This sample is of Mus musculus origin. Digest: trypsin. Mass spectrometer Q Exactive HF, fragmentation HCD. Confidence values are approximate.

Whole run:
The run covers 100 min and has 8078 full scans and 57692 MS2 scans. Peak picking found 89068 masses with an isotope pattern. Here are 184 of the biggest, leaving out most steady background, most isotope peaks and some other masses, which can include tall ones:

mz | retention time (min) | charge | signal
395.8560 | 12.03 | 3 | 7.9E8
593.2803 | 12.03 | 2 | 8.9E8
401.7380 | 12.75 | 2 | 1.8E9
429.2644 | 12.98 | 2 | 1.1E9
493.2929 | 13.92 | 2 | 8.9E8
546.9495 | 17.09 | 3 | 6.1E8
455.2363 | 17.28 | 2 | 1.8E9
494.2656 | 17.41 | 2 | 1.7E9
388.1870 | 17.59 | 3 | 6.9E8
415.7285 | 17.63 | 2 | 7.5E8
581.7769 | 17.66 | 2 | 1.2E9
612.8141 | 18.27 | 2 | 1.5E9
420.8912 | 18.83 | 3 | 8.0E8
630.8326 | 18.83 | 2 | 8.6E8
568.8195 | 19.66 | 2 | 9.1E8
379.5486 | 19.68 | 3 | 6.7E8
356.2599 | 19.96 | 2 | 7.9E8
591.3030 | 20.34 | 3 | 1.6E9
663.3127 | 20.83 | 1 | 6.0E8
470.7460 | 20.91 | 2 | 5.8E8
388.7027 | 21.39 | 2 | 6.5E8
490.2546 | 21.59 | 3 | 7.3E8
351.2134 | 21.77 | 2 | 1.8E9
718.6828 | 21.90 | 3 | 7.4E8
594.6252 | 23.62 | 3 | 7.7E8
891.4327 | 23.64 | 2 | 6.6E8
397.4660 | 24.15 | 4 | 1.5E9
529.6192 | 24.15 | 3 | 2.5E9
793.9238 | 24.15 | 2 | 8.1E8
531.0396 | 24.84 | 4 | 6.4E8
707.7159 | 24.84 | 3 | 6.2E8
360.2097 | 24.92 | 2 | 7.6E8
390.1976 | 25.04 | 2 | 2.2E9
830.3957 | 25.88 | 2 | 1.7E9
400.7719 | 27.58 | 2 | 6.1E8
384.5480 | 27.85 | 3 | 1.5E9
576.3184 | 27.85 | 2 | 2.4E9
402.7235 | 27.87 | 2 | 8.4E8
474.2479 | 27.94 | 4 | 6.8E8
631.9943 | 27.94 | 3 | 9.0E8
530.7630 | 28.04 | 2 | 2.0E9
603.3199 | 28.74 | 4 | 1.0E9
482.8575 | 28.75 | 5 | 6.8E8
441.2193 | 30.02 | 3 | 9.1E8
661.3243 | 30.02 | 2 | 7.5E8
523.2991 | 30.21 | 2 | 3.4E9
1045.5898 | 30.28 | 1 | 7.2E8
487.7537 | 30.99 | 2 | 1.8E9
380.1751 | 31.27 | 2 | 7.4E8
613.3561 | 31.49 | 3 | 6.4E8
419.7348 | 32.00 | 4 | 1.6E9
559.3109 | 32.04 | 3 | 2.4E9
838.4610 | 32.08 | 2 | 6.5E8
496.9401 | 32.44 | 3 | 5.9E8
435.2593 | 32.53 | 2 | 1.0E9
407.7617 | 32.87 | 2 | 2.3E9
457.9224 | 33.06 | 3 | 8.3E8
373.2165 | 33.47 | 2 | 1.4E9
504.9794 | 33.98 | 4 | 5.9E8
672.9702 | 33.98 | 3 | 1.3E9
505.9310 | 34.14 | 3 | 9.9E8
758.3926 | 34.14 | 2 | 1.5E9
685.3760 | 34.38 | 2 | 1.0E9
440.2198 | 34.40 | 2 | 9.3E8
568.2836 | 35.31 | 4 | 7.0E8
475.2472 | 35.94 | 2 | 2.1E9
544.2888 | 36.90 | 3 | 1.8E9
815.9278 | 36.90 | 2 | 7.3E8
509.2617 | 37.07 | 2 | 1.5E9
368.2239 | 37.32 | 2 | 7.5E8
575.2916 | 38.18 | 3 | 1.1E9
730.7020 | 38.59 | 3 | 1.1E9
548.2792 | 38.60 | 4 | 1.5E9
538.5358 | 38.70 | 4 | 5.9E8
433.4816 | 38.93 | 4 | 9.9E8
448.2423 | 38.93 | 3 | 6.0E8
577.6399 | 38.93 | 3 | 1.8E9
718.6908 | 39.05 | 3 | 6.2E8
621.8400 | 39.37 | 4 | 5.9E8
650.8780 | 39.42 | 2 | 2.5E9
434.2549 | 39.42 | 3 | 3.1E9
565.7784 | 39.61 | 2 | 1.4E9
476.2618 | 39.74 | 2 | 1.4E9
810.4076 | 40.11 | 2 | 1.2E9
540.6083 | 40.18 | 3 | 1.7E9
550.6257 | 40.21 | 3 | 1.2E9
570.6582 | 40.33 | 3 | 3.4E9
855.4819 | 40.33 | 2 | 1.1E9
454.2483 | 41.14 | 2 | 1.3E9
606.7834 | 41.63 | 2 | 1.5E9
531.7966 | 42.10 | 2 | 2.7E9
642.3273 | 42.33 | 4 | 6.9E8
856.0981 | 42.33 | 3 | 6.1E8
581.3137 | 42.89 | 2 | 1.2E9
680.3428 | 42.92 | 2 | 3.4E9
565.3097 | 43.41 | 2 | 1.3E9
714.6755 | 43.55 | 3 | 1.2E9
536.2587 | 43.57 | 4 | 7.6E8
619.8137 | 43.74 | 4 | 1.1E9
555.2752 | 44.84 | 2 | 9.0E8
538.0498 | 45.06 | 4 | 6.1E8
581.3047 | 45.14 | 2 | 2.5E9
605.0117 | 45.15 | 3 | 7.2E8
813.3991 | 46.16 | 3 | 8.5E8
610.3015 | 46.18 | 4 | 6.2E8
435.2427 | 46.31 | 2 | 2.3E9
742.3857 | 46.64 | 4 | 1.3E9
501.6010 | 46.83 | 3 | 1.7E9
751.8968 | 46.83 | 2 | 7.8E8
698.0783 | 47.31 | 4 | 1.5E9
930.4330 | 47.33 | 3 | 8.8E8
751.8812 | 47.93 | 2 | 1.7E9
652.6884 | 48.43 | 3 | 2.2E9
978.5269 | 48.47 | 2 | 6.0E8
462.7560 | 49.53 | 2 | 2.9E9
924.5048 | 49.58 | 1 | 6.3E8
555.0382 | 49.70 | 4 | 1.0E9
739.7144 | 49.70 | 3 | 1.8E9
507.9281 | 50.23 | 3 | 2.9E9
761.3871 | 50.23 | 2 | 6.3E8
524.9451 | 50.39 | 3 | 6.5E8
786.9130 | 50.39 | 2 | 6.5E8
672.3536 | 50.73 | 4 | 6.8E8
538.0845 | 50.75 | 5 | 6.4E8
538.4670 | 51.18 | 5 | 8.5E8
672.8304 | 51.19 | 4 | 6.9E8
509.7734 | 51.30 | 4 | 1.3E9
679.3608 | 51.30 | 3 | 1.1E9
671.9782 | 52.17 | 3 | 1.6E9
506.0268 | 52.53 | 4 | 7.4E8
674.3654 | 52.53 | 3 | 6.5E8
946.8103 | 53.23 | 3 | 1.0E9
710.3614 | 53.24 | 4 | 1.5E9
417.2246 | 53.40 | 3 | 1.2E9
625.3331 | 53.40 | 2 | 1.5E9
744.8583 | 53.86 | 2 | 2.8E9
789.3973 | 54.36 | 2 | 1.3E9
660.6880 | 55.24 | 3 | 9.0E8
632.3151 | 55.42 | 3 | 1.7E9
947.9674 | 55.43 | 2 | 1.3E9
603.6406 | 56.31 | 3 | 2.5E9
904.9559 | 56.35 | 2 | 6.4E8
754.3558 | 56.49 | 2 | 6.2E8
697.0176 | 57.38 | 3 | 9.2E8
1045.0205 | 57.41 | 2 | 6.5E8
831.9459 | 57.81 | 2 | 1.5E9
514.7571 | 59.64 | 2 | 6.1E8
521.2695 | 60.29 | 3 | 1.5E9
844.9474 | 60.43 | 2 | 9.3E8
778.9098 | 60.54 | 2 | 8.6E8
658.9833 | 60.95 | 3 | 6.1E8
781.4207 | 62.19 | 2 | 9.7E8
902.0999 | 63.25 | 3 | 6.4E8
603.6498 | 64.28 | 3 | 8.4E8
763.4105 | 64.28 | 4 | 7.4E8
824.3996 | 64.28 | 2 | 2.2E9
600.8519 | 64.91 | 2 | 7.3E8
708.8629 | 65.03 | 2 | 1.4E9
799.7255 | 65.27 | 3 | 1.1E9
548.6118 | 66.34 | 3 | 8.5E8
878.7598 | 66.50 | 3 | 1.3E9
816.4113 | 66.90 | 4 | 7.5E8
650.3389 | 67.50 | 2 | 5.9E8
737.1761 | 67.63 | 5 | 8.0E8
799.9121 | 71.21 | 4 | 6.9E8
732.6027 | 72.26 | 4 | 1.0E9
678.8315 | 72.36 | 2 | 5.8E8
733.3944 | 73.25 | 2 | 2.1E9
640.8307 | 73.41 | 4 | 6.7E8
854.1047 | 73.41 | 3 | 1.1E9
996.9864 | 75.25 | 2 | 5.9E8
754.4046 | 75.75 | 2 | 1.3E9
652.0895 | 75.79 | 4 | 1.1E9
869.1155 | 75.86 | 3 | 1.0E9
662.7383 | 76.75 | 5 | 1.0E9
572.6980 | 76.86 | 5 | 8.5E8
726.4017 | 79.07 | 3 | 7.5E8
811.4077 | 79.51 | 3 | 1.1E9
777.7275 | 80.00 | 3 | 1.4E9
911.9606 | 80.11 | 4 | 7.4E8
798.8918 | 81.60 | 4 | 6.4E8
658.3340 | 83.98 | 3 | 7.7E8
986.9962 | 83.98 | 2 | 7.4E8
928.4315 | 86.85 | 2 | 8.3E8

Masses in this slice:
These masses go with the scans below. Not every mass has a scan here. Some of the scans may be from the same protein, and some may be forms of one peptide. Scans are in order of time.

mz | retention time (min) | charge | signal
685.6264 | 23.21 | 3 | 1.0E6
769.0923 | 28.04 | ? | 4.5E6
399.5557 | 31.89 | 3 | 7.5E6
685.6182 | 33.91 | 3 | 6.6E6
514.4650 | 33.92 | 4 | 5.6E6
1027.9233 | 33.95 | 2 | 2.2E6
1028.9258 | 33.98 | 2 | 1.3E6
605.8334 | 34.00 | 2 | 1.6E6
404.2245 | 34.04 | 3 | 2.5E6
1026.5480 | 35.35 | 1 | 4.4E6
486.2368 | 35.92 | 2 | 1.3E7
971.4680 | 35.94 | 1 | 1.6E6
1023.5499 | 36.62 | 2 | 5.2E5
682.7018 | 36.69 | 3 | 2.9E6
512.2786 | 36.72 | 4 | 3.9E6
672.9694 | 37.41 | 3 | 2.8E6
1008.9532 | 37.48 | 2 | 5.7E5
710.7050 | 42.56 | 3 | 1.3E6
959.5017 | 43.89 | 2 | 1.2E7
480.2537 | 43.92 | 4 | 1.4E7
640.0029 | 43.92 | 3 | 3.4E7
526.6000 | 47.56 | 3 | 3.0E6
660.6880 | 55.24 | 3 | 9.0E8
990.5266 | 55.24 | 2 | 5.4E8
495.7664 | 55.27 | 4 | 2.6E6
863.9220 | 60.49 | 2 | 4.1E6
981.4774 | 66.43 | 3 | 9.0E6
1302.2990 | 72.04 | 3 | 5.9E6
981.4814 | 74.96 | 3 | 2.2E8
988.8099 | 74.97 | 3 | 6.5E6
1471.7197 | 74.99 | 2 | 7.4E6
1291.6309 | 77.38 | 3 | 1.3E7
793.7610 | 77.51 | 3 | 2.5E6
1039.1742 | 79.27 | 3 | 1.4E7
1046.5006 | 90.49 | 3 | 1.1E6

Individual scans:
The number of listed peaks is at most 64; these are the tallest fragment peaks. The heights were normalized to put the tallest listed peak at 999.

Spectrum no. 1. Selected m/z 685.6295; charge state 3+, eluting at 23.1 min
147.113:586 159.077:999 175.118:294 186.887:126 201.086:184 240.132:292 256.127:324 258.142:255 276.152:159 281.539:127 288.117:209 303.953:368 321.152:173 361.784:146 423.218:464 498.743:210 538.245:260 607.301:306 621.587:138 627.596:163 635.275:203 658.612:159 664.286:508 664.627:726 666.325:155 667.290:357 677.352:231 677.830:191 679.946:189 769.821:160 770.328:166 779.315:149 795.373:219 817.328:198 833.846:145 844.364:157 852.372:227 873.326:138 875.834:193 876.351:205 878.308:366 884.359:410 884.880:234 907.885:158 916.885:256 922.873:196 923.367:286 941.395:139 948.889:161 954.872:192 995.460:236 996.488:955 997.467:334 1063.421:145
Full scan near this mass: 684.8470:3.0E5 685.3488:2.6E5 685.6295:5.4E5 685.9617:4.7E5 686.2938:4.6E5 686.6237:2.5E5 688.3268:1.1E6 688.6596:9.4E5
Proposed peptide: SAETEKEM(+15.99)ANMKEDFEK, carrying a sodium ion in place of a proton (+21.982 Da) at an undetermined site 45% or SAETEKEMANM(+15.99)KEDFEK, carrying a sodium ion in place of a proton (+21.982 Da) at an undetermined site 40%
The site of the modification is ambiguous.
Source protein: Myosin-4 (Myh4, Q5SX39)
Peak labels under the best match:
- y1, 147.11
- b2, 159.08
- y2-H2O, 258.14
- y2, 276.15
- b3, 288.12
- y3, 423.22
- y4, 538.25
- precursor-CH4SO 3+, 664.29
- precursor-CH4SO 3+ iso1, 664.63
- y5, 667.29
- precursor-NH3 3+, 679.95
- b7-H2O, 779.32
- y6, 795.37
- y13 2+, 833.85
- y14-CH4SO 2+, 852.37
- y14 2+, 884.36
- y15 2+, 948.89
- b16 2+, 954.87

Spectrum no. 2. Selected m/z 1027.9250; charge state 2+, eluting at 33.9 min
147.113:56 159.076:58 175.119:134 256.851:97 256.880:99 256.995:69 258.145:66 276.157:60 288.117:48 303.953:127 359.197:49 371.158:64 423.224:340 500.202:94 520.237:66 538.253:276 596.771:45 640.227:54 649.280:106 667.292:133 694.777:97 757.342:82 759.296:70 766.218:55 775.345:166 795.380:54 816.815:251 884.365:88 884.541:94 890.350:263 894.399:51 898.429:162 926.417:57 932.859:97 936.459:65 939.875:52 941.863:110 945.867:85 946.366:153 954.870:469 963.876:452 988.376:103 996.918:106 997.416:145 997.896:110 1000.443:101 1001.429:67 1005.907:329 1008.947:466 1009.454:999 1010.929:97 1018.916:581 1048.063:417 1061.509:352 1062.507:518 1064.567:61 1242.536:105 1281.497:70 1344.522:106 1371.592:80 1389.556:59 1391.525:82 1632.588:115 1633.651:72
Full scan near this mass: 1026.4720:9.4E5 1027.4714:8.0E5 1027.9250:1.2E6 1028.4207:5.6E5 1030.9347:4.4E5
Proposed peptide: SAETEKEMANMKEDFEK with a calcium ion in place of two protons (+37.947 Da) (unlocalised) 90%
Source protein: Myosin-4 (Myh4, Q5SX39)
Peak labels:
- y1, 147.11
- b2, 159.08
- y2-H2O, 258.15
- y2, 276.16
- b3, 288.12
- b4-H2O, 371.16
- y3, 423.22
- y4-H2O, 520.24
- y4, 538.25
- y5-H2O, 649.28
- y5, 667.29
- b12 2+, 694.78
- b13 2+, 759.30
- y6, 795.38
- b14 2+, 816.82
- y14 2+, 884.37
- b15 2+, 890.35
- y7, 926.42
- y15-H2O 2+, 939.88
- b16-H2O 2+, 945.87
- b16-NH3 2+, 946.37
- b16 2+, 954.87
- precursor-H2O 2+, 1018.92
- y10, 1242.54
- y11, 1371.59
- b14, 1632.59

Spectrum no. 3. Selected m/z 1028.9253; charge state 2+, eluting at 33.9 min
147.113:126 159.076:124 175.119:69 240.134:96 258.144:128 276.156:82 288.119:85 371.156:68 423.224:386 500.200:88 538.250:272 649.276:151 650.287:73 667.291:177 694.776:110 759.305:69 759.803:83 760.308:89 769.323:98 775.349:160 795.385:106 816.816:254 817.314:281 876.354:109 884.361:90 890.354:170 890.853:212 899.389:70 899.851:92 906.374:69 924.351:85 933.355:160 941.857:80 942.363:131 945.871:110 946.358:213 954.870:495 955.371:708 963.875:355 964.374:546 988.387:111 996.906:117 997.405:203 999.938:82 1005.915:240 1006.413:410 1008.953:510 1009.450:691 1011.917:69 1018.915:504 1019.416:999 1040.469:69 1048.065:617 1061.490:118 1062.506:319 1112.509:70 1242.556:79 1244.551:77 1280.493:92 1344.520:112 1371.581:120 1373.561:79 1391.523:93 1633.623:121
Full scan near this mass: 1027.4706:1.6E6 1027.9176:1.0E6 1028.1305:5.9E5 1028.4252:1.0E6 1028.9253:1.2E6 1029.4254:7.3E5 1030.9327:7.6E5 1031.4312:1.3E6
Compared with scan 2, the neutral mass is about 2.00 Da heavier. Shared peaks include that scan's b2, b3, y1, y2, y3, y4, y5 and y6. Shifted by that mass, divided by the ion's charge: scan 2's b13 2+ to 760.31.
Proposed peptide: SAETEKEM(+15.99)ANMKEDFEK with an aluminium ion in place of three protons (+23.958 Da); the site is not settled 90%
Source protein: Myosin-4 (Myh4, Q5SX39)
Peak labels:
- y1, 147.11
- b2, 159.08
- y2-H2O, 258.14
- y2, 276.16
- b3, 288.12
- b4-H2O, 371.16
- y3, 423.22
- b5-H2O, 500.20
- y4, 538.25
- y5-H2O, 649.28
- y5, 667.29
- b13 2+, 760.31
- y6, 795.39
- y14-H2O 2+, 876.35
- y8, 1040.47

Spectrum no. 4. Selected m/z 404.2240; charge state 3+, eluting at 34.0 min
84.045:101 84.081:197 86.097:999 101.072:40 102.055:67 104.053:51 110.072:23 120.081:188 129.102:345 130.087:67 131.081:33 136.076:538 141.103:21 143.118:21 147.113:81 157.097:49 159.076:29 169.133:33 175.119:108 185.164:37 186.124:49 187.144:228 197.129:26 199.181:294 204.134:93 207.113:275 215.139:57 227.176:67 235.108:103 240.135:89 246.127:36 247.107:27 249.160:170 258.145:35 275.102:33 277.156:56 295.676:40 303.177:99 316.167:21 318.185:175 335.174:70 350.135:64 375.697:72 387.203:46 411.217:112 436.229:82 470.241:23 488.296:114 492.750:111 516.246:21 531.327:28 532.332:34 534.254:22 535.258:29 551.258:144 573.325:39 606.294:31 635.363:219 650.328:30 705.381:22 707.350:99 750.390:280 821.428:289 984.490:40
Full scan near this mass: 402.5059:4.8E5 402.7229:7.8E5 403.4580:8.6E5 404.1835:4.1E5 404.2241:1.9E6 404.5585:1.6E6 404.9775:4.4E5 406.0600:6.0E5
Proposed peptide: ILYADFK(+57.02)QR 90%
Source protein: Myosin-4 (Myh4, Q5SX39) (or a close relative)
Peak labels:
- imm. Q-NH3, 84.05
- imm. L/I, 86.10
- imm. Q, 101.07
- imm. F, 120.08
- imm. Y, 136.08
- y1, 175.12
- a2, 199.18
- internal YA-CO, 207.11
- b2, 227.18
- internal YA, 235.11
- internal LY-CO, 249.16
- internal LY, 277.16
- y2, 303.18
- y4 2+, 318.19
- internal YAD, 350.14
- y5 2+, 375.70
- y6 2+, 411.22
- y3, 488.30
- y7 2+, 492.75
- y4, 635.36
- y5, 750.39
- y6, 821.43
- y7, 984.49

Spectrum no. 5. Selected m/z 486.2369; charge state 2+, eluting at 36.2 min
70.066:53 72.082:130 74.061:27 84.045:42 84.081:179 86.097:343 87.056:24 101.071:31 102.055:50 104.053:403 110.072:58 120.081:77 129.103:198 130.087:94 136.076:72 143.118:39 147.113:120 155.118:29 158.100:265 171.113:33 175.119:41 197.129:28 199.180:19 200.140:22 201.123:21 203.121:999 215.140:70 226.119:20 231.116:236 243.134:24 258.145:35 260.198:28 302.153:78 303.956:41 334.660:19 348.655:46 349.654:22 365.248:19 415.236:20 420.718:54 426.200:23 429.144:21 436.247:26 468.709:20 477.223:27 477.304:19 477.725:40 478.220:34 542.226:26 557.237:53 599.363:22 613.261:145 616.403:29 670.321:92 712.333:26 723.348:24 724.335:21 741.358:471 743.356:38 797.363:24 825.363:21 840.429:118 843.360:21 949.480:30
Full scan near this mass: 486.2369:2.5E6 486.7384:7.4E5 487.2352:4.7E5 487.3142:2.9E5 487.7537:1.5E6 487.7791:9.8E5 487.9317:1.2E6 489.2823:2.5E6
Proposed peptide: MVALMQEK and a sodium ion in place of a proton (+21.982 Da), position not fixed by the fragments 90%
Source protein: Myosin-4 (Myh4, Q5SX39) (or a close relative)
Peak labels:
- imm. V, 72.08
- imm. Q-NH3, 84.05
- imm. K-NH3, 84.08
- imm. L/I, 86.10
- imm. Q, 101.07
- imm. M, 104.05
- y1-H2O, 129.10
- y1-NH3, 130.09
- internal VA-CO, 143.12
- y1, 147.11
- internal VA, 171.11
- a2, 203.12
- b2, 231.12
- b3, 302.15
- b4, 415.24
- y7 2+, 420.72
- y3, 426.20
- precursor-NH3 2+, 477.73
- y4, 557.24
- y5, 670.32
- y6-H2O, 723.35
- y6-NH3, 724.34
- y6, 741.36
- a7, 797.36
- b7, 825.36
- y7, 840.43

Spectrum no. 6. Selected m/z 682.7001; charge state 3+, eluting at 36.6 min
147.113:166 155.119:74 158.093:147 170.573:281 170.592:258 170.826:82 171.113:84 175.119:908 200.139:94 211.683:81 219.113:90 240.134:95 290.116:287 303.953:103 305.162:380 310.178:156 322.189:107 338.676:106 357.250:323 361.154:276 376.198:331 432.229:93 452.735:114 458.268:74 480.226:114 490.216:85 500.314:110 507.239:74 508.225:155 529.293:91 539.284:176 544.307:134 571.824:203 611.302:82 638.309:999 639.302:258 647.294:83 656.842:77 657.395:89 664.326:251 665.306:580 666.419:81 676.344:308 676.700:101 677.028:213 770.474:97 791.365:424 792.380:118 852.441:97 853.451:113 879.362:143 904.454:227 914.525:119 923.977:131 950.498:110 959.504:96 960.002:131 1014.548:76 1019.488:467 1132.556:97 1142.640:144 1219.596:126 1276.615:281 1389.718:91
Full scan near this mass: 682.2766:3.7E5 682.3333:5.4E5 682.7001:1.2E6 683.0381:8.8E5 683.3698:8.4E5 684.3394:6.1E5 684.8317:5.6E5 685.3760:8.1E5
Proposed peptide: KASEKLLGSIDIDHTQYK 99%
Source protein: Myosin-4 (Myh4, Q5SX39) (or a close relative)
Peak labels:
- y1, 147.11
- b2, 200.14
- y2, 310.18
- y5 2+, 338.68
- y7 2+, 452.74
- y4, 539.28
- b5, 544.31
- b11 2+, 571.82
- b6, 657.40
- y5, 676.34
- precursor-H2O 3+, 676.70
- precursor-NH3 3+, 677.03
- b7, 770.47
- y6, 791.37
- y7, 904.45
- b9, 914.53
- y16 2+, 923.98
- b17 2+, 950.50
- y17 2+, 959.50
- y17 2+ iso1, 960.00
- y8, 1019.49
- y9, 1132.56
- b11, 1142.64
- y10, 1219.60
- y11, 1276.62
- y12, 1389.72

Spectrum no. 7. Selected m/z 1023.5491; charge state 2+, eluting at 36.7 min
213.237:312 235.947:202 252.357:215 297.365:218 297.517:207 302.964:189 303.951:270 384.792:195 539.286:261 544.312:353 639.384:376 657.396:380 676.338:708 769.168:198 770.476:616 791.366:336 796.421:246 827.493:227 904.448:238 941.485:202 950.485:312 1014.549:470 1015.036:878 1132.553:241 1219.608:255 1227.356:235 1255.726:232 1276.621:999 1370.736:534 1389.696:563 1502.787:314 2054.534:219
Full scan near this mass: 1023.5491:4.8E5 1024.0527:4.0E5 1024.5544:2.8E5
Same neutral mass as scan 6, at another charge and at about the same time. The peaks in common include scan 6's y4, y5, y6, y7, y9, y10, y11 and y12.
Proposed peptide: KASEKLLGSIDIDHTQYK 99%
Source protein: Myosin-4 (Myh4, Q5SX39) (or a close relative)
Peak labels:
- y4, 539.29
- b5, 544.31
- b6-H2O, 639.38
- b6, 657.40
- y5, 676.34
- b7, 770.48
- y6, 791.37
- b15-NH3 2+, 796.42
- b8, 827.49
- y7, 904.45
- b17-H2O 2+, 941.49
- b17 2+, 950.49
- precursor-H2O 2+, 1014.55
- precursor-NH3 2+, 1015.04
- y9, 1132.55
- y10, 1219.61
- b12, 1255.73
- y11, 1276.62
- b13, 1370.74
- y12, 1389.70
- y13, 1502.79

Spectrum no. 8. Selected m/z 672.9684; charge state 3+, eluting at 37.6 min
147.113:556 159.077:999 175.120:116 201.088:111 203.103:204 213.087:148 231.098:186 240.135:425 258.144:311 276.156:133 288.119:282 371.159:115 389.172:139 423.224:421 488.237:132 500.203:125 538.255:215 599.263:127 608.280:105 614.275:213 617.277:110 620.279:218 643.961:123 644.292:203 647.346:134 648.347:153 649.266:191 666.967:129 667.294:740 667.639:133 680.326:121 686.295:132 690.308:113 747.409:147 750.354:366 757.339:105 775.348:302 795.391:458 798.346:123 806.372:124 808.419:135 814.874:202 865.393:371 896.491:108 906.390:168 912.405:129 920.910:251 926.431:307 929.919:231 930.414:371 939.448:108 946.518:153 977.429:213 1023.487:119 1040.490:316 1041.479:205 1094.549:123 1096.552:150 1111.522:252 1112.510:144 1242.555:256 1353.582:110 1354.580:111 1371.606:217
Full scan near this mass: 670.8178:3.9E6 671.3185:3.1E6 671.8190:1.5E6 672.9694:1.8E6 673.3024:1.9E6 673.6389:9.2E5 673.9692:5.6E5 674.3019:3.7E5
Against scan 2, this peptide measures about 37.95 Da lighter. Shared peaks include scan 2's y2, y3, y4, y5, y6, y7, y10 and y11. Shifted by that mass, divided by the ion's charge: that scan's y14 2+ to 865.39.
Proposed peptide: SAETEKEMANMKEDFEK 99%
Source protein: Myosin-4 (Myh4, Q5SX39)
Peak labels:
- y1, 147.11
- b2, 159.08
- internal AE, 201.09
- internal ET-CO, 203.10
- internal ET-H2O, 213.09
- internal ET, 231.10
- y2-H2O, 258.14
- y2, 276.16
- b3, 288.12
- b4-H2O, 371.16
- b4, 389.17
- y3, 423.22
- internal ETEK, 488.24
- b5-H2O, 500.20
- y4, 538.26
- y15 3+, 620.28
- y16 3+, 643.96
- y16 3+ iso1, 644.29
- precursor-H2O 3+, 666.97
- y5, 667.29
- y11 2+, 686.30
- y12 2+, 750.35
- b7-H2O, 757.34
- b7, 775.35
- y6, 795.39
- y13 2+, 814.87
- y14 2+, 865.39
- b8, 906.39
- y15-H2O 2+, 920.91
- y7, 926.43
- y15 2+, 929.92
- y15 2+ iso1, 930.41
- b9, 977.43
- y8, 1040.49
- y9, 1111.52
- y10, 1242.56
- y11-H2O, 1353.58
- y11-NH3, 1354.58
- y11, 1371.61

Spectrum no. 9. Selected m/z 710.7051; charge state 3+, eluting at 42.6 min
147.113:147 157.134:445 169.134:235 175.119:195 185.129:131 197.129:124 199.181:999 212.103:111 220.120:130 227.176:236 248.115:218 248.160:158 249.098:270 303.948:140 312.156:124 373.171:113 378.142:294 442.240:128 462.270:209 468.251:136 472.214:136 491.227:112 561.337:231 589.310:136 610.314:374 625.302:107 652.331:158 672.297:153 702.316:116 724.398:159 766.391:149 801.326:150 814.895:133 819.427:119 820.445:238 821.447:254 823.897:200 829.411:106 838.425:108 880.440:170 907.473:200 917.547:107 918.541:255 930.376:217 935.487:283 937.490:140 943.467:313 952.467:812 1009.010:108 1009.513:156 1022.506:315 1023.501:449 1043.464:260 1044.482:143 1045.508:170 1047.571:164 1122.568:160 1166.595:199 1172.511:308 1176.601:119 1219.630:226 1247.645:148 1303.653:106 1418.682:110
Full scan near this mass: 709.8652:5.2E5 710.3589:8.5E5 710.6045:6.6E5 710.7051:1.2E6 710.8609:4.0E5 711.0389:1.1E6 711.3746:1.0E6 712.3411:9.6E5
Proposed peptide: LLGSIDIDHTQYK(+57.02)FGHTK 70%
Source protein: Myosin-4 (Myh4, Q5SX39) (or a close relative), if the peptide is right
Peak labels:
- y1, 147.11
- a2, 199.18
- b2, 227.18
- y2, 248.16
- internal GSID, 373.17
- y4, 442.24
- y5, 589.31
- y10 2+, 652.33
- y12 2+, 766.39
- y13-H2O 2+, 814.90
- y13 2+, 823.90
- y14 2+, 880.44
- y7, 937.49
- y16-H2O 2+, 943.47
- y16 2+, 952.47
- y17 2+, 1009.01
- y17 2+ iso1, 1009.51
- y9, 1166.60
- y10, 1303.65
- y11, 1418.68

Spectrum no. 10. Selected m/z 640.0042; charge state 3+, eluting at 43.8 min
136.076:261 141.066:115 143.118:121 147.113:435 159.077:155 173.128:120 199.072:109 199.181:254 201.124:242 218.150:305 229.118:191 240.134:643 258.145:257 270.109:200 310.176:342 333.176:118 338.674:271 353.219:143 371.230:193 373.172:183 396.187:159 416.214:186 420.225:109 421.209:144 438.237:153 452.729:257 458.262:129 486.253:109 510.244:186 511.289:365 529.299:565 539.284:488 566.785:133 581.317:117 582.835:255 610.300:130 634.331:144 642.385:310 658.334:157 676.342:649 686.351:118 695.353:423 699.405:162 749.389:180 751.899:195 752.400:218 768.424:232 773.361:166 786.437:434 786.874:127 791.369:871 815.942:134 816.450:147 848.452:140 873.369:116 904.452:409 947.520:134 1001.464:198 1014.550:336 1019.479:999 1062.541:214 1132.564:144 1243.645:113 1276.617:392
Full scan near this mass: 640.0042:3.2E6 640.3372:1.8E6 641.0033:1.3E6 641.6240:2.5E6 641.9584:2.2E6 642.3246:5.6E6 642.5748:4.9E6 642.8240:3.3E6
Against scan 6, this peptide measures about 128.09 Da lighter. The peaks in common include that scan's y5, y5 2+, y6, y7, y7 2+, y8, y9 and y11. Moved by the same mass: scan 6's b5 to 416.21 (b4 here), b6 to 529.30 (b5 here), b7 to 642.39 (b6 here), b9 to 786.44 (b8 here), b11 to 1014.55 (b10 here).
Proposed peptide: ASEKLLGSIDIDHTQYK 99%
Source protein: Myosin-4 (Myh4, Q5SX39) (or a close relative)
Peak labels:
- imm. Y, 136.08
- b2-H2O, 141.07
- y1, 147.11
- b2, 159.08
- internal SI-CO, 173.13
- internal SI, 201.12
- internal ID, 229.12
- internal EK-H2O, 240.13
- internal EK, 258.15
- b3-H2O, 270.11
- y2, 310.18
- y5 2+, 338.67
- internal EKL-H2O, 353.22
- internal EKL, 371.23
- internal GSID, 373.17
- y6 2+, 396.19
- b4, 416.21
- y3-H2O, 420.23
- y3-NH3, 421.21
- y3, 438.24
- y7 2+, 452.73
- internal SEKL, 458.26
- y8 2+, 510.24
- b5-H2O, 511.29
- b5, 529.30
- y4, 539.28
- y9 2+, 566.79
- y10 2+, 610.30
- precursor-NH3 3+, 634.33
- b6, 642.39
- y5-H2O, 658.33
- y5, 676.34
- y12-H2O 2+, 686.35
- y12 2+, 695.35
- b7, 699.41
- y13 2+, 751.90
- y13 2+ iso1, 752.40
- b8-H2O, 768.42
- y6-H2O, 773.36
- b8, 786.44
- y6, 791.37
- y14 2+, 815.94
- y14 2+ iso1, 816.45
- y7, 904.45
- y8-H2O, 1001.46
- b10, 1014.55
- y8, 1019.48
- y9, 1132.56
- y11, 1276.62

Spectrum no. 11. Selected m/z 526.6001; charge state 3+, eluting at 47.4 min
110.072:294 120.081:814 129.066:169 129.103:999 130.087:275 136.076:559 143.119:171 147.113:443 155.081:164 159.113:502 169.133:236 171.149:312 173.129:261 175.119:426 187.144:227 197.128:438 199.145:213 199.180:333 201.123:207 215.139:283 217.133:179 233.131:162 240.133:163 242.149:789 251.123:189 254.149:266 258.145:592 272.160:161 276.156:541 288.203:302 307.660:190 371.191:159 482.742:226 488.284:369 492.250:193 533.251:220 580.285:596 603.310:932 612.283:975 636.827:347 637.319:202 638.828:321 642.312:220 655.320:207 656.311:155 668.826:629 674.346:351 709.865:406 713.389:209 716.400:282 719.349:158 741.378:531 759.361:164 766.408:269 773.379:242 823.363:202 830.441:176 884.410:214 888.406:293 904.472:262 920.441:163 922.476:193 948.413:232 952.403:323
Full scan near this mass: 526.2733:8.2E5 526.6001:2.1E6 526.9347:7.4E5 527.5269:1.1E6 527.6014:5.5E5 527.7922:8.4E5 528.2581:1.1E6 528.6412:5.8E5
Proposed peptide: AGLLGTLEEM(+15.99)RDEK 99%
Source protein: Myosin-4 (Myh4, Q5SX39)
Peak labels:
- b2, 129.07
- y1-H2O, 129.10
- y1-NH3, 130.09
- y1, 147.11
- b3, 242.15
- internal LGT-H2O, 254.15
- y2-H2O, 258.15
- internal LGT, 272.16
- y2, 276.16
- y8 2+, 533.25
- y10-CH4SO 2+, 580.29
- y10 2+, 612.28
- y11-CH4SO 2+, 636.83
- y11 2+, 668.83
- y6-CH4SO, 759.36
- y6, 823.36
- y7-CH4SO, 888.41
- y7, 952.40

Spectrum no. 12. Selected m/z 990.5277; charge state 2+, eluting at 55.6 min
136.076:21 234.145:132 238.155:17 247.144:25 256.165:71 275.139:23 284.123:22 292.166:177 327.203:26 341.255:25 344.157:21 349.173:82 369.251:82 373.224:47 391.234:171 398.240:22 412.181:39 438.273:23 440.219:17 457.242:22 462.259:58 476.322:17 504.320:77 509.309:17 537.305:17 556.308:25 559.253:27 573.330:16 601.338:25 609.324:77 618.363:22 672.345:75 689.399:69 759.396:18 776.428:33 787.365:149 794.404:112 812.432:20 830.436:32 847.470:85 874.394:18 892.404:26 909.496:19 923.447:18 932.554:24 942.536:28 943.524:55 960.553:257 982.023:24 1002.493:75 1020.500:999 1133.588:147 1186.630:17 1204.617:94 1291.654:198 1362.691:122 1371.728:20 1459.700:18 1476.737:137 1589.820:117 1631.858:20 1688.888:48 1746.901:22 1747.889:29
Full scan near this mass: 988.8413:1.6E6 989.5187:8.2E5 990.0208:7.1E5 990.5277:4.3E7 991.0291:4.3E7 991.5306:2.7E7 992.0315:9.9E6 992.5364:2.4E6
Proposed peptide: YKVLNASAIPEGQFIDSK 99%
Source protein: Myosin-4 (Myh4, Q5SX39) (or a close relative)
Peak labels:
- imm. Y, 136.08
- y2, 234.15
- b2-NH3, 275.14
- internal PEG, 284.12
- b2, 292.17
- internal VLN, 327.20
- internal KVL, 341.26
- internal NASA, 344.16
- y3, 349.17
- b3-H2O, 373.22
- b3, 391.23
- internal VLNA, 398.24
- internal PEGQ, 412.18
- y4, 462.26
- a4, 476.32
- b4, 504.32
- internal PEGQF, 559.25
- b5-NH3, 601.34
- y5, 609.32
- b5, 618.36
- b6, 689.40
- b7, 776.43
- y7, 794.40
- b8-NH3, 830.44
- b8, 847.47
- y8, 923.45
- a9, 932.55
- b9-H2O, 942.54
- b9-NH3, 943.52
- b9, 960.55
- y9-H2O, 1002.49
- y9, 1020.50
- y10, 1133.59
- y11, 1204.62
- y12, 1291.65
- y13, 1362.69
- b13, 1371.73
- y14-NH3, 1459.70
- y14, 1476.74
- y15, 1589.82
- y16, 1688.89
- b16, 1746.90

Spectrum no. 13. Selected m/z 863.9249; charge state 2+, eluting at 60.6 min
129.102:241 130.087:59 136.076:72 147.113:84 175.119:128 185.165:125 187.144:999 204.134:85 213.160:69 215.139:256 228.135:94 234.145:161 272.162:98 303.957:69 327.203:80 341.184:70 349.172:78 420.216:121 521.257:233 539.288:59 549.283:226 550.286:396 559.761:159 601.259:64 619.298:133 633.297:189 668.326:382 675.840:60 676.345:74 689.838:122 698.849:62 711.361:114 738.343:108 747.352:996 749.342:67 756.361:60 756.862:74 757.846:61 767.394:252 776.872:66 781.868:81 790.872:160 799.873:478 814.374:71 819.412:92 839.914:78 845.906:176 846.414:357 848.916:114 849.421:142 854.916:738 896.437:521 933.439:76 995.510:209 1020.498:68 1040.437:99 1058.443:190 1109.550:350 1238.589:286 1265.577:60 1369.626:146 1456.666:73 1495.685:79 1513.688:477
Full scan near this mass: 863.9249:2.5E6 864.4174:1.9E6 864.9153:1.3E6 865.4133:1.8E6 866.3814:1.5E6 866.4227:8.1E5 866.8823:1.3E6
Proposed peptide: VLNASAIPEGQFIDSK plus a potassium ion in place of a proton (+37.956 Da), site not determined 75%
Source protein: Myosin-4 (Myh4, Q5SX39) (or a close relative), if the peptide is right
Peak labels:
- y1-H2O, 129.10
- y1-NH3, 130.09
- y1, 147.11
- a2, 185.17
- b2, 213.16
- y2, 234.15
- b3, 327.20
- y3, 349.17
- b6-NH3, 539.29
- y14-NH3 2+, 749.34
- y14 2+, 757.85
- y15 2+, 814.37
- precursor-H2O 2+, 854.92
- b9, 933.44
- y9-H2O, 1040.44
- y9, 1058.44
- b12, 1265.58

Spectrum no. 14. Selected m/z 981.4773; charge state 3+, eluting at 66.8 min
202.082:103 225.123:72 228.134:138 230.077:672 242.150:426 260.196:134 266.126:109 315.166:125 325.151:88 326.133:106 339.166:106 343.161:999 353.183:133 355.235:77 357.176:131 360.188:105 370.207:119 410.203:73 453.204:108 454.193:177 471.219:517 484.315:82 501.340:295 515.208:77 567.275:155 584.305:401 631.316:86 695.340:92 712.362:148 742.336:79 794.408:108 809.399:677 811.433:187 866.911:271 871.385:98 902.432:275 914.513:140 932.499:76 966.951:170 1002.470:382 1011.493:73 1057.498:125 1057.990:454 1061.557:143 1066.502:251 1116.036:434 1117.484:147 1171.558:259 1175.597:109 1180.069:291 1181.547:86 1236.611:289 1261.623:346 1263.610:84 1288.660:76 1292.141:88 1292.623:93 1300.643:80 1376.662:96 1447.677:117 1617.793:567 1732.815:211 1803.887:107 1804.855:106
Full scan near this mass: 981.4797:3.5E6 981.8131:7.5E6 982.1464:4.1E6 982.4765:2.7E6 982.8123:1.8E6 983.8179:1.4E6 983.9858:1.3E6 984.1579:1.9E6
Proposed peptide: NDLQLQVQAEADGLADAEERC(+57.02)DQLIK 99%
Source protein: Myosin-4 (Myh4, Q5SX39)
Peak labels:
- a2, 202.08
- internal QV, 228.13
- b2, 230.08
- internal LQ, 242.15
- y2, 260.20
- a3, 315.17
- b3-H2O, 325.15
- b3-NH3, 326.13
- b3, 343.16
- internal LQL, 355.24
- internal DLQ, 357.18
- internal QLQ, 370.21
- b4-H2O, 453.20
- b4-NH3, 454.19
- b4, 471.22
- y4-NH3, 484.32
- y4, 501.34
- b5-NH3, 567.28
- b5, 584.31
- y10 2+, 631.32
- b6-NH3, 695.34
- b6, 712.36
- b7-NH3, 794.41
- y14 2+, 809.40
- b7, 811.43
- y15 2+, 866.91
- y16 2+, 902.43
- y7, 932.50
- y17 2+, 966.95
- y18 2+, 1002.47
- y19-H2O 2+, 1057.50
- y19-NH3 2+, 1057.99
- y8, 1061.56
- y19 2+, 1066.50
- y20 2+, 1116.04
- y21-NH3 2+, 1171.56
- y21 2+, 1180.07
- y22 2+, 1236.61
- y10, 1261.62
- y23-NH3 2+, 1292.14
- y23 2+, 1300.64
- y11, 1376.66
- y12, 1447.68
- y14, 1617.79
- y15, 1732.82

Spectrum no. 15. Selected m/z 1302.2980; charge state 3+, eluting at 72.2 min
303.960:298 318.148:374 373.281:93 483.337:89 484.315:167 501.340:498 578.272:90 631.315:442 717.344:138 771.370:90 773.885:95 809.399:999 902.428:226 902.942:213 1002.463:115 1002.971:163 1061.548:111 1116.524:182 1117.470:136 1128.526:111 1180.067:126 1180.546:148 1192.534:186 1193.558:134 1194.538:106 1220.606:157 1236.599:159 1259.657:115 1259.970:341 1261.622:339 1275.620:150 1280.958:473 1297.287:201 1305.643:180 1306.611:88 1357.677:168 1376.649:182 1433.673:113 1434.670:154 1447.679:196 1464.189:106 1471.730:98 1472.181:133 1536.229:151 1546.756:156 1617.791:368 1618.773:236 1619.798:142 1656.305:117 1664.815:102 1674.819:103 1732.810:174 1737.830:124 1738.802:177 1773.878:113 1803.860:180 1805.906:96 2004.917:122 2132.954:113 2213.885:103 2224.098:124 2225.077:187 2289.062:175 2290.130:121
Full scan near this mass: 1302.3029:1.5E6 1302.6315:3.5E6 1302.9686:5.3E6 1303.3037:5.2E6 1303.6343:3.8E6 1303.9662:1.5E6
Relative to scan 14, the neutral mass is about 962.46 Da heavier. Shared peaks include that scan's y12, y14, y14 2+, y15, y16 2+, y18 2+, y21 2+ and y22 2+. Moved by the same mass: that scan's b2 to 1192.53 (b10 here), b4 to 1433.67 (b12 here), b5 to 1546.76 (b13 here), b6 to 1674.82 (b14 here), b7 to 1773.88 (b15 here).
Proposed peptide: M(+15.99)VALM(+15.99)QEKNDLQLQVQAEADGLADAEERC(+57.02)DQLIK 99%
Source protein: Myosin-4 (Myh4, Q5SX39)
Peak labels:
- b3, 318.15
- y3, 373.28
- y4-NH3, 484.32
- y4, 501.34
- b5, 578.27
- y10 2+, 631.32
- b12 2+, 717.34
- b7-CH4SO, 771.37
- b13 2+, 773.89
- y14 2+, 809.40
- y16 2+, 902.43
- y18 2+, 1002.46
- y18 2+ iso1, 1002.97
- y8, 1061.55
- y21 2+, 1180.07
- b10, 1192.53
- b22-H2O 2+, 1220.61
- y22 2+, 1236.60
- y10, 1261.62
- precursor-CH4SO 3+, 1280.96
- y11, 1376.65
- b12, 1433.67
- b12 iso1, 1434.67
- y12, 1447.68
- y26 2+, 1471.73
- b13, 1546.76
- y14, 1617.79
- b14, 1674.82
- y15, 1732.81
- y30 2+, 1737.83
- b15, 1773.88
- y16, 1803.86
- b20-CH4SO, 2224.10

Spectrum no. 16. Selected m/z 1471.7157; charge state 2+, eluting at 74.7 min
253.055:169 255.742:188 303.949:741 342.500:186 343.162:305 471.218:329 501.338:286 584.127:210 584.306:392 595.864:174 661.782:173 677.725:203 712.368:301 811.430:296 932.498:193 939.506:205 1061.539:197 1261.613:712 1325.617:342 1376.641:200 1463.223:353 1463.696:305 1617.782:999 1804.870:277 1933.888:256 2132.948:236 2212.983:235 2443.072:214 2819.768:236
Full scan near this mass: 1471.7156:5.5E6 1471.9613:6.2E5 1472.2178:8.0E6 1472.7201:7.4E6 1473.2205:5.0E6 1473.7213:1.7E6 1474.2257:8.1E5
Same neutral mass as scan 14, in a different charge state, but 8 min later. Recurring here: that scan's b6, b7, y4, y7, y8, y10, y11 and y14.
Proposed peptide: NDLQLQVQAEADGLADAEERC(+57.02)DQLIK 90%
Source protein: Myosin-4 (Myh4, Q5SX39)
Peak labels:
- b3, 343.16
- b4, 471.22
- y4, 501.34
- b5, 584.31
- b6, 712.37
- b7, 811.43
- y7, 932.50
- b8, 939.51
- y8, 1061.54
- y10, 1261.61
- b12, 1325.62
- y11, 1376.64
- precursor-NH3 2+, 1463.22
- y14, 1617.78

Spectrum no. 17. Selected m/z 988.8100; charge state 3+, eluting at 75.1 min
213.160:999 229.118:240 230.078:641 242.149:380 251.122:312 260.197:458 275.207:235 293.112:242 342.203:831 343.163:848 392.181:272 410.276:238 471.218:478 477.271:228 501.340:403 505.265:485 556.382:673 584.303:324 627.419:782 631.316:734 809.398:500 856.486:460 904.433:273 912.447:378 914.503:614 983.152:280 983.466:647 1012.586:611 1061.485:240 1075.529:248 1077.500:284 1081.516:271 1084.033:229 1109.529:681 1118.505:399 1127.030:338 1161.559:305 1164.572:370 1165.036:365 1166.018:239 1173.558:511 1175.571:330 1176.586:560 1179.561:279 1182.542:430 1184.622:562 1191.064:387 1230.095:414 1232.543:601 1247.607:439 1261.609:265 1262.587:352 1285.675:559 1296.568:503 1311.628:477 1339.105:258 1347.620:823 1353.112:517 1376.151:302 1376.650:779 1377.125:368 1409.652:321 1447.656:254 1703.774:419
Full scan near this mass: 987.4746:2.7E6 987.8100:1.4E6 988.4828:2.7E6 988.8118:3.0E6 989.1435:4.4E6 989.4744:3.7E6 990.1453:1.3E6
Against scan 16, this peptide measures about 21.99 Da heavier. Shared peaks include scan 16's b3, b4, b5, y4, y10 and y11. Shifted by that mass: that scan's b12 to 1347.62.
Proposed peptide: NDLQLQVQAEADGLADAEERC(+57.02)DQLIK with a sodium ion in place of a proton (+21.982 Da) (unlocalised) 90%
Source protein: Myosin-4 (Myh4, Q5SX39)
Peak labels:
- internal DL, 229.12
- b2, 230.08
- internal LQ, 242.15
- y2, 260.20
- b3, 343.16
- b4, 471.22
- y4, 501.34
- b5, 584.30
- y10 2+, 631.32
- y14 2+, 809.40
- y24 3+, 912.45
- y7-H2O, 914.50
- y19 2+, 1077.50
- y20-NH3 2+, 1118.51
- y20 2+, 1127.03
- b21-H2O 2+, 1166.02
- y9-NH3, 1173.56
- y21-NH3 2+, 1182.54
- y21 2+, 1191.06
- b22 2+, 1232.54
- y22 2+, 1247.61
- y10, 1261.61
- b23 2+, 1296.57
- y23 2+, 1311.63
- b12, 1347.62
- b24 2+, 1353.11
- y11, 1376.65
- b25 2+, 1409.65
- b16, 1703.77

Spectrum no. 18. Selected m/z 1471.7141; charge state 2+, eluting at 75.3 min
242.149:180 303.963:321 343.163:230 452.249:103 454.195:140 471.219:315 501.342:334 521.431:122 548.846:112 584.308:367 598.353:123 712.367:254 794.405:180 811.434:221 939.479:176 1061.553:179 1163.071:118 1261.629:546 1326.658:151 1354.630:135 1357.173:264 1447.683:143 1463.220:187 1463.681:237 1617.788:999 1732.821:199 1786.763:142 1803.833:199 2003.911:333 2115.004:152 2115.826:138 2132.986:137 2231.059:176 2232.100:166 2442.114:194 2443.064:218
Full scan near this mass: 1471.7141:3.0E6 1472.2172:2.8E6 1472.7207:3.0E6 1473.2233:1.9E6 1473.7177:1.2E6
Same precursor as scan 16. Shared peaks include scan 16's b4, b5, b6, b7, y4, y8, y10 and y14.
Proposed peptide: NDLQLQVQAEADGLADAEERC(+57.02)DQLIK 99%
Source protein: Myosin-4 (Myh4, Q5SX39)
Peak labels:
- internal LQ, 242.15
- b3, 343.16
- b4-NH3, 454.20
- b4, 471.22
- y4, 501.34
- b5, 584.31
- y5-H2O, 598.35
- b6, 712.37
- b7-NH3, 794.41
- b7, 811.43
- b8, 939.48
- y8, 1061.55
- y10, 1261.63
- y24 2+, 1357.17
- y12, 1447.68
- precursor-NH3 2+, 1463.22
- y14, 1617.79
- y15, 1732.82
- y16, 1803.83
- y18, 2003.91
- y19-NH3, 2115.00
- y20, 2231.06
- b22, 2442.11

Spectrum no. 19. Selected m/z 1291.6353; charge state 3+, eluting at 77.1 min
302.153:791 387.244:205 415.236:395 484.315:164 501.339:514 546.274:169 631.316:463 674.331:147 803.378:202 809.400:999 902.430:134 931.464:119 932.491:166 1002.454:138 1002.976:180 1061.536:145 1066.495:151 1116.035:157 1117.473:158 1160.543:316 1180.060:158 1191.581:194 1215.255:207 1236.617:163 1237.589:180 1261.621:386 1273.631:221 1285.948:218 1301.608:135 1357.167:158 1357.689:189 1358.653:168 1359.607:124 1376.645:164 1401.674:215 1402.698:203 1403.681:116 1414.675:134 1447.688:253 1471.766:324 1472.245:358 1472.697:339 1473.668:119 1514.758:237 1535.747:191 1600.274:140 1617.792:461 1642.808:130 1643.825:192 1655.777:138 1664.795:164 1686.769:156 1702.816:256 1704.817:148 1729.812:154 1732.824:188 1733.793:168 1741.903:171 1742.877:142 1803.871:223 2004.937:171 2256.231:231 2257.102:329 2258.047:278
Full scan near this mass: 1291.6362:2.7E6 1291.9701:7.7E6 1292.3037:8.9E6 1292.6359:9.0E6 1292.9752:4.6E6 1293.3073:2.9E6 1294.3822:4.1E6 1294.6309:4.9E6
Relative to scan 15, this peptide measures about 31.99 Da lighter. The peaks in common include that scan's y14, y14 2+, y15, y16, y16 2+, y18 2+, y21 2+ and y22 2+. Moved by the same mass: that scan's b5 to 546.27, b10 to 1160.54, b12 to 1401.67, b13 to 1514.76, b14 to 1642.81.
Proposed peptide: MVALMQEKNDLQLQVQAEADGLADAEERC(+57.02)DQLIK 99%
Source protein: Myosin-4 (Myh4, Q5SX39)
Peak labels:
- b3, 302.15
- a4, 387.24
- b4, 415.24
- y4-NH3, 484.32
- y4, 501.34
- b5, 546.27
- y10 2+, 631.32
- b6, 674.33
- b7, 803.38
- y14 2+, 809.40
- y16 2+, 902.43
- b8, 931.46
- y7, 932.49
- y18 2+, 1002.45
- y8, 1061.54
- y19 2+, 1066.50
- y20 2+, 1116.04
- b10, 1160.54
- y21 2+, 1180.06
- y22 2+, 1236.62
- y10, 1261.62
- b11, 1273.63
- precursor-NH3 3+, 1285.95
- y24 2+, 1357.17
- y11-H2O, 1358.65
- y11-NH3, 1359.61
- y11, 1376.65
- b12, 1401.67
- y25 2+, 1414.68
- y12, 1447.69
- b13, 1514.76
- y27 2+, 1535.75
- y28 2+, 1600.27
- y14, 1617.79
- b14, 1642.81
- b14 iso1, 1643.83
- y29-NH3 2+, 1655.78
- b30 2+, 1686.77
- y30 2+, 1729.81
- y15, 1732.82
- b15, 1741.90
- y16, 1803.87

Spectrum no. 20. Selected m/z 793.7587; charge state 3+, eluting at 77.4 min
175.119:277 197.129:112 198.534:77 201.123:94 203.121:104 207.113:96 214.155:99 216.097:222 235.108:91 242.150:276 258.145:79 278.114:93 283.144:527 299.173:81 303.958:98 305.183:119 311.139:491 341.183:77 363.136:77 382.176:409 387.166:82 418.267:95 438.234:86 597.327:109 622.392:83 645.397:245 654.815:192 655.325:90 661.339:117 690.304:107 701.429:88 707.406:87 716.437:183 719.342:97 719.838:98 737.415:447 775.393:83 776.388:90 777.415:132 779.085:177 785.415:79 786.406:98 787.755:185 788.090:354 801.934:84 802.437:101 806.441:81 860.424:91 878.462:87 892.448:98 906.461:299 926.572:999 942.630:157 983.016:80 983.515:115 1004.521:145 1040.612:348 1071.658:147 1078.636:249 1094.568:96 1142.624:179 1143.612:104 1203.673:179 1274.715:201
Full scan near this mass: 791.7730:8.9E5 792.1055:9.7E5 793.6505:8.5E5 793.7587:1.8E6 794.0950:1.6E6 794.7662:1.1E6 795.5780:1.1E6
Proposed peptide: AGLLGTLEEMRDEKLAQLITR + a sodium ion in place of a proton (+21.982 Da) (site open) 40%
Source protein: Myosin-4 (Myh4, Q5SX39), if the peptide is right
Peak labels:
- y1, 175.12
- a3, 214.16
- b3, 242.15
- b12 2+, 654.82
- y6, 701.43
- b13 2+, 719.34
- b13 2+ iso1, 719.84
- y12 2+, 737.42
- b8, 777.42
- precursor-H2O 3+, 787.76
- precursor-NH3 3+, 788.09
- y13 2+, 801.93
- y13 2+ iso1, 802.44
- a9, 878.46
- b9, 906.46
- y17-NH3 2+, 1004.52
- y9, 1071.66
- b20-NH3 2+, 1094.57

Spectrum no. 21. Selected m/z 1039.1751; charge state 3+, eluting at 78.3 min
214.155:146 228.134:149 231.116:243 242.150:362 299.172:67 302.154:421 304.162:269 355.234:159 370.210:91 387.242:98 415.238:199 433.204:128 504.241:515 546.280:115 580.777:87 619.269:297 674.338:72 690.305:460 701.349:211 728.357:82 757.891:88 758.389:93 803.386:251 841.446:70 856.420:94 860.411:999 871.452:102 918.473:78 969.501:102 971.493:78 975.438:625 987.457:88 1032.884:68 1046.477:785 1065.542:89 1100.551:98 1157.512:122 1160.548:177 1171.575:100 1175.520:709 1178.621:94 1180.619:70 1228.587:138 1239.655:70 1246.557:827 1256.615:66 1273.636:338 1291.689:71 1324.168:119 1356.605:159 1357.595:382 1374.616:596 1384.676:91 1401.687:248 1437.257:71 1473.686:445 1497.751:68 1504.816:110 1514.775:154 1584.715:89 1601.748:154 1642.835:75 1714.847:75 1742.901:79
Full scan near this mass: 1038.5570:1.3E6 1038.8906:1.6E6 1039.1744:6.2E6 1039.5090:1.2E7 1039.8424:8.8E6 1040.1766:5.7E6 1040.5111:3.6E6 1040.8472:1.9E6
Against scan 19, this peptide measures about 757.38 Da lighter. Shared peaks include scan 19's b5, b6, b7, b10, b11, b12, b13 and b14. Shifted by that mass: that scan's y8 to 304.16 (y2 here), y10 to 504.24 (y4 here), y11 to 619.27 (y5 here), y12 to 690.31 (y6 here), y14 to 860.41 (y8 here).
Proposed peptide: MVALMQEKNDLQLQVQAEADGLADAEER 99%
Source protein: Myosin-4 (Myh4, Q5SX39)
Peak labels:
- internal LQ-CO, 214.16
- internal QV, 228.13
- b2, 231.12
- internal LQ, 242.15
- internal VQA, 299.17
- b3, 302.15
- y2, 304.16
- internal LQL, 355.23
- internal QLQ, 370.21
- a4, 387.24
- b4, 415.24
- y3, 433.20
- y4, 504.24
- b5, 546.28
- b10 2+, 580.78
- y5, 619.27
- b6, 674.34
- y6, 690.31
- b12 2+, 701.35
- b13 2+, 757.89
- b13 2+ iso1, 758.39
- b7, 803.39
- y8, 860.41
- b15 2+, 871.45
- y9, 975.44
- y10, 1046.48
- y11-H2O, 1157.51
- b10, 1160.55
- y11, 1175.52
- y12, 1246.56
- b11-NH3, 1256.62
- b11, 1273.64
- y13-H2O, 1356.61
- y13-NH3, 1357.60
- y13, 1374.62
- b12, 1401.69
- y14, 1473.69
- b13-NH3, 1497.75
- b13, 1514.78
- y15-NH3, 1584.72
- y15, 1601.75
- b14, 1642.84

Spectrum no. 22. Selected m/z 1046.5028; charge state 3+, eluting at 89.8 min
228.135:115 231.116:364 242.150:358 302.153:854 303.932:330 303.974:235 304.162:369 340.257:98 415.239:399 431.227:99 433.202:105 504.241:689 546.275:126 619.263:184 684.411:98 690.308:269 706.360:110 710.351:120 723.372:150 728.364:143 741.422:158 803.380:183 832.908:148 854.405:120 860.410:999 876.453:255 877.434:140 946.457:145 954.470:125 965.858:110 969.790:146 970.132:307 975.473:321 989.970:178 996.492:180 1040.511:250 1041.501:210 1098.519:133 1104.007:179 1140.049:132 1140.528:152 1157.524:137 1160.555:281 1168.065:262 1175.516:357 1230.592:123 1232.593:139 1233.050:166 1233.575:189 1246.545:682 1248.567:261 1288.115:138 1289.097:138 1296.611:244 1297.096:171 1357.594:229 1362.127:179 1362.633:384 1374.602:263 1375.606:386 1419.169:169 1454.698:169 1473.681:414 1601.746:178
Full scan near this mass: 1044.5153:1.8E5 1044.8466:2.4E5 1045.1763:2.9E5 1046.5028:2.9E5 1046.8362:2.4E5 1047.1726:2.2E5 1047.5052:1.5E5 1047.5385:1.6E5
Relative to scan 21, the neutral mass is about 21.98 Da heavier. The peaks in common include that scan's y5, y6, y8, y11, y12, y13, y14 and y15.
Proposed peptide: MVALMQEKNDLQLQVQAEADGLADAEER plus a sodium ion in place of a proton (+21.982 Da), site not determined 90%
Source protein: Myosin-4 (Myh4, Q5SX39)
Peak labels:
- internal QV, 228.14
- b2, 231.12
- internal LQ, 242.15
- b3, 302.15
- y2, 304.16
- b4, 415.24
- y3, 433.20
- y4, 504.24
- b5, 546.28
- y5, 619.26
- y6, 690.31
- b7, 803.38
- b14 2+, 832.91
- y8, 860.41
- b16 2+, 946.46
- y26 3+, 969.79
- y26 3+ iso1, 970.13
- precursor-H2O 3+, 1040.51
- y20 2+, 1104.01
- y11-H2O, 1157.52
- b21 2+, 1168.07
- y11, 1175.52
- y22 2+, 1232.59
- y12, 1246.55
- y23-NH3 2+, 1288.12
- y23 2+, 1296.61
- y13-NH3, 1357.59
- y24 2+, 1362.13
- y24 2+ iso1, 1362.63
- y13, 1374.60
- y13 iso1, 1375.61
- y14, 1473.68
- y15, 1601.75

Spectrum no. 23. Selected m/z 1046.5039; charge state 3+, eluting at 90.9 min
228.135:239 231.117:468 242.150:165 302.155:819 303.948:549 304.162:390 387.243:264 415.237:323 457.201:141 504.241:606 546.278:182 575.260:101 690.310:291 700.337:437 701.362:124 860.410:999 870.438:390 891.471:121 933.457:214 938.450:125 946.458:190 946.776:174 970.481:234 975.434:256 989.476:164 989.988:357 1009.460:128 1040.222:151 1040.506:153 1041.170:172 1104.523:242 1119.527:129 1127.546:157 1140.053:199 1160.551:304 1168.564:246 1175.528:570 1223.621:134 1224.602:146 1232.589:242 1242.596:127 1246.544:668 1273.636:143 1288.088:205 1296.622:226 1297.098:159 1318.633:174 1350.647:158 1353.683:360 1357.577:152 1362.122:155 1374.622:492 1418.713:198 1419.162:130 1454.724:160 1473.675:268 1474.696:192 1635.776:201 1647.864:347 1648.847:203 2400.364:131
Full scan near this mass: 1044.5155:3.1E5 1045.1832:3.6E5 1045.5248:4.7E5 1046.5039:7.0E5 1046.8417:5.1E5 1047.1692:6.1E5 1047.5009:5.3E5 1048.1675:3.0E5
Proposed peptide: not identified

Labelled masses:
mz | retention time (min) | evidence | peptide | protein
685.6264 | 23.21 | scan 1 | SAETEKEM(+15.99)ANMKEDFEK and a sodium ion in place of a proton (+21.982 Da), position not fixed by the fragments (site uncertain) | Myh4
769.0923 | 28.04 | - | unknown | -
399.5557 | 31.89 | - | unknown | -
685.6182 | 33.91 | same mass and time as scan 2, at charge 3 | SAETEKEMANMKEDFEK with a calcium ion in place of two protons (+37.947 Da) (unlocalised) | Myh4
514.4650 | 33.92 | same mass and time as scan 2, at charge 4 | SAETEKEMANMKEDFEK with a calcium ion in place of two protons (+37.947 Da); the site is not settled | Myh4
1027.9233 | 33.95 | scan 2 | SAETEKEMANMKEDFEK, carrying a calcium ion in place of two protons (+37.947 Da) at an undetermined site | Myh4
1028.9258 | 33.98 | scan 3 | SAETEKEM(+15.99)ANMKEDFEK plus an aluminium ion in place of three protons (+23.958 Da), site not determined | Myh4
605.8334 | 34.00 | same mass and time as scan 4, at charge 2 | ILYADFK(+57.02)QR | Myh4 (or a close relative)
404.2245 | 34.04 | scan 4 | ILYADFK(+57.02)QR | Myh4 (or a close relative)
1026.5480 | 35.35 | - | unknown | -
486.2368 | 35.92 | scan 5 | MVALMQEK with a sodium ion in place of a proton (+21.982 Da) (unlocalised) | Myh4 (or a close relative)
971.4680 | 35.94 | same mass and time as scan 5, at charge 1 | MVALMQEK with a sodium ion in place of a proton (+21.982 Da); the site is not settled | Myh4 (or a close relative)
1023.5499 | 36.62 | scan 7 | KASEKLLGSIDIDHTQYK | Myh4 (or a close relative)
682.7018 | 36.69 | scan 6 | KASEKLLGSIDIDHTQYK | Myh4 (or a close relative)
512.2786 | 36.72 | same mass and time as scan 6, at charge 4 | KASEKLLGSIDIDHTQYK | Myh4 (or a close relative)
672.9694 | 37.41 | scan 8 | SAETEKEMANMKEDFEK | Myh4
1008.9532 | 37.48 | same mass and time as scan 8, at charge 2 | SAETEKEMANMKEDFEK | Myh4
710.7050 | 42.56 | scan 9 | LLGSIDIDHTQYK(+57.02)FGHTK (uncertain) | Myh4 (or a close relative), if the peptide is right
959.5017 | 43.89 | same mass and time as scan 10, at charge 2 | ASEKLLGSIDIDHTQYK | Myh4 (or a close relative)
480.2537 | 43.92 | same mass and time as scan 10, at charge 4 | ASEKLLGSIDIDHTQYK | Myh4 (or a close relative)
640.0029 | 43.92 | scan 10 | ASEKLLGSIDIDHTQYK | Myh4 (or a close relative)
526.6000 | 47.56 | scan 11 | AGLLGTLEEM(+15.99)RDEK | Myh4
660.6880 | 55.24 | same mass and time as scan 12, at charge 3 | YKVLNASAIPEGQFIDSK | Myh4 (or a close relative)
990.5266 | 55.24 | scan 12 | YKVLNASAIPEGQFIDSK | Myh4 (or a close relative)
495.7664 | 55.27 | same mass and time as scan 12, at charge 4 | YKVLNASAIPEGQFIDSK | Myh4 (or a close relative)
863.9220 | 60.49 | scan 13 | VLNASAIPEGQFIDSK and a potassium ion in place of a proton (+37.956 Da), position not fixed by the fragments (uncertain) | Myh4 (or a close relative), if the peptide is right
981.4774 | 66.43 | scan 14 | NDLQLQVQAEADGLADAEERC(+57.02)DQLIK | Myh4
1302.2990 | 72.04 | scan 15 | M(+15.99)VALM(+15.99)QEKNDLQLQVQAEADGLADAEERC(+57.02)DQLIK | Myh4
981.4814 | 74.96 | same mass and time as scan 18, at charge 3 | NDLQLQVQAEADGLADAEERC(+57.02)DQLIK | Myh4
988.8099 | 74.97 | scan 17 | NDLQLQVQAEADGLADAEERC(+57.02)DQLIK and a sodium ion in place of a proton (+21.982 Da), position not fixed by the fragments | Myh4
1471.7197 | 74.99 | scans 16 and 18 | NDLQLQVQAEADGLADAEERC(+57.02)DQLIK | Myh4
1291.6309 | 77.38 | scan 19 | MVALMQEKNDLQLQVQAEADGLADAEERC(+57.02)DQLIK | Myh4
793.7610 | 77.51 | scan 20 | AGLLGTLEEMRDEKLAQLITR with a sodium ion in place of a proton (+21.982 Da) (unlocalised) (only a guess) | Myh4, if the peptide is right
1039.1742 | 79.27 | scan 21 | MVALMQEKNDLQLQVQAEADGLADAEER | Myh4
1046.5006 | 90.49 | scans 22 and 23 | MVALMQEKNDLQLQVQAEADGLADAEER with a sodium ion in place of a proton (+21.982 Da) (unlocalised) | Myh4

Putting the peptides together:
- Scans 1, 2, 3, 4, 5, 6, 7, 8, 10, 11, 12, 14, 15, 16, 17, 18, 19, 21 and 22: 10 peptides of Myosin-4 (Myh4, Q5SX39). These scans cover residues 717-761, 771-784, 846-862 and 881-914 of its 1939 residues. 5 of the peptides could also come from a close relative. Scans 9, 13 and 20 may belong here too.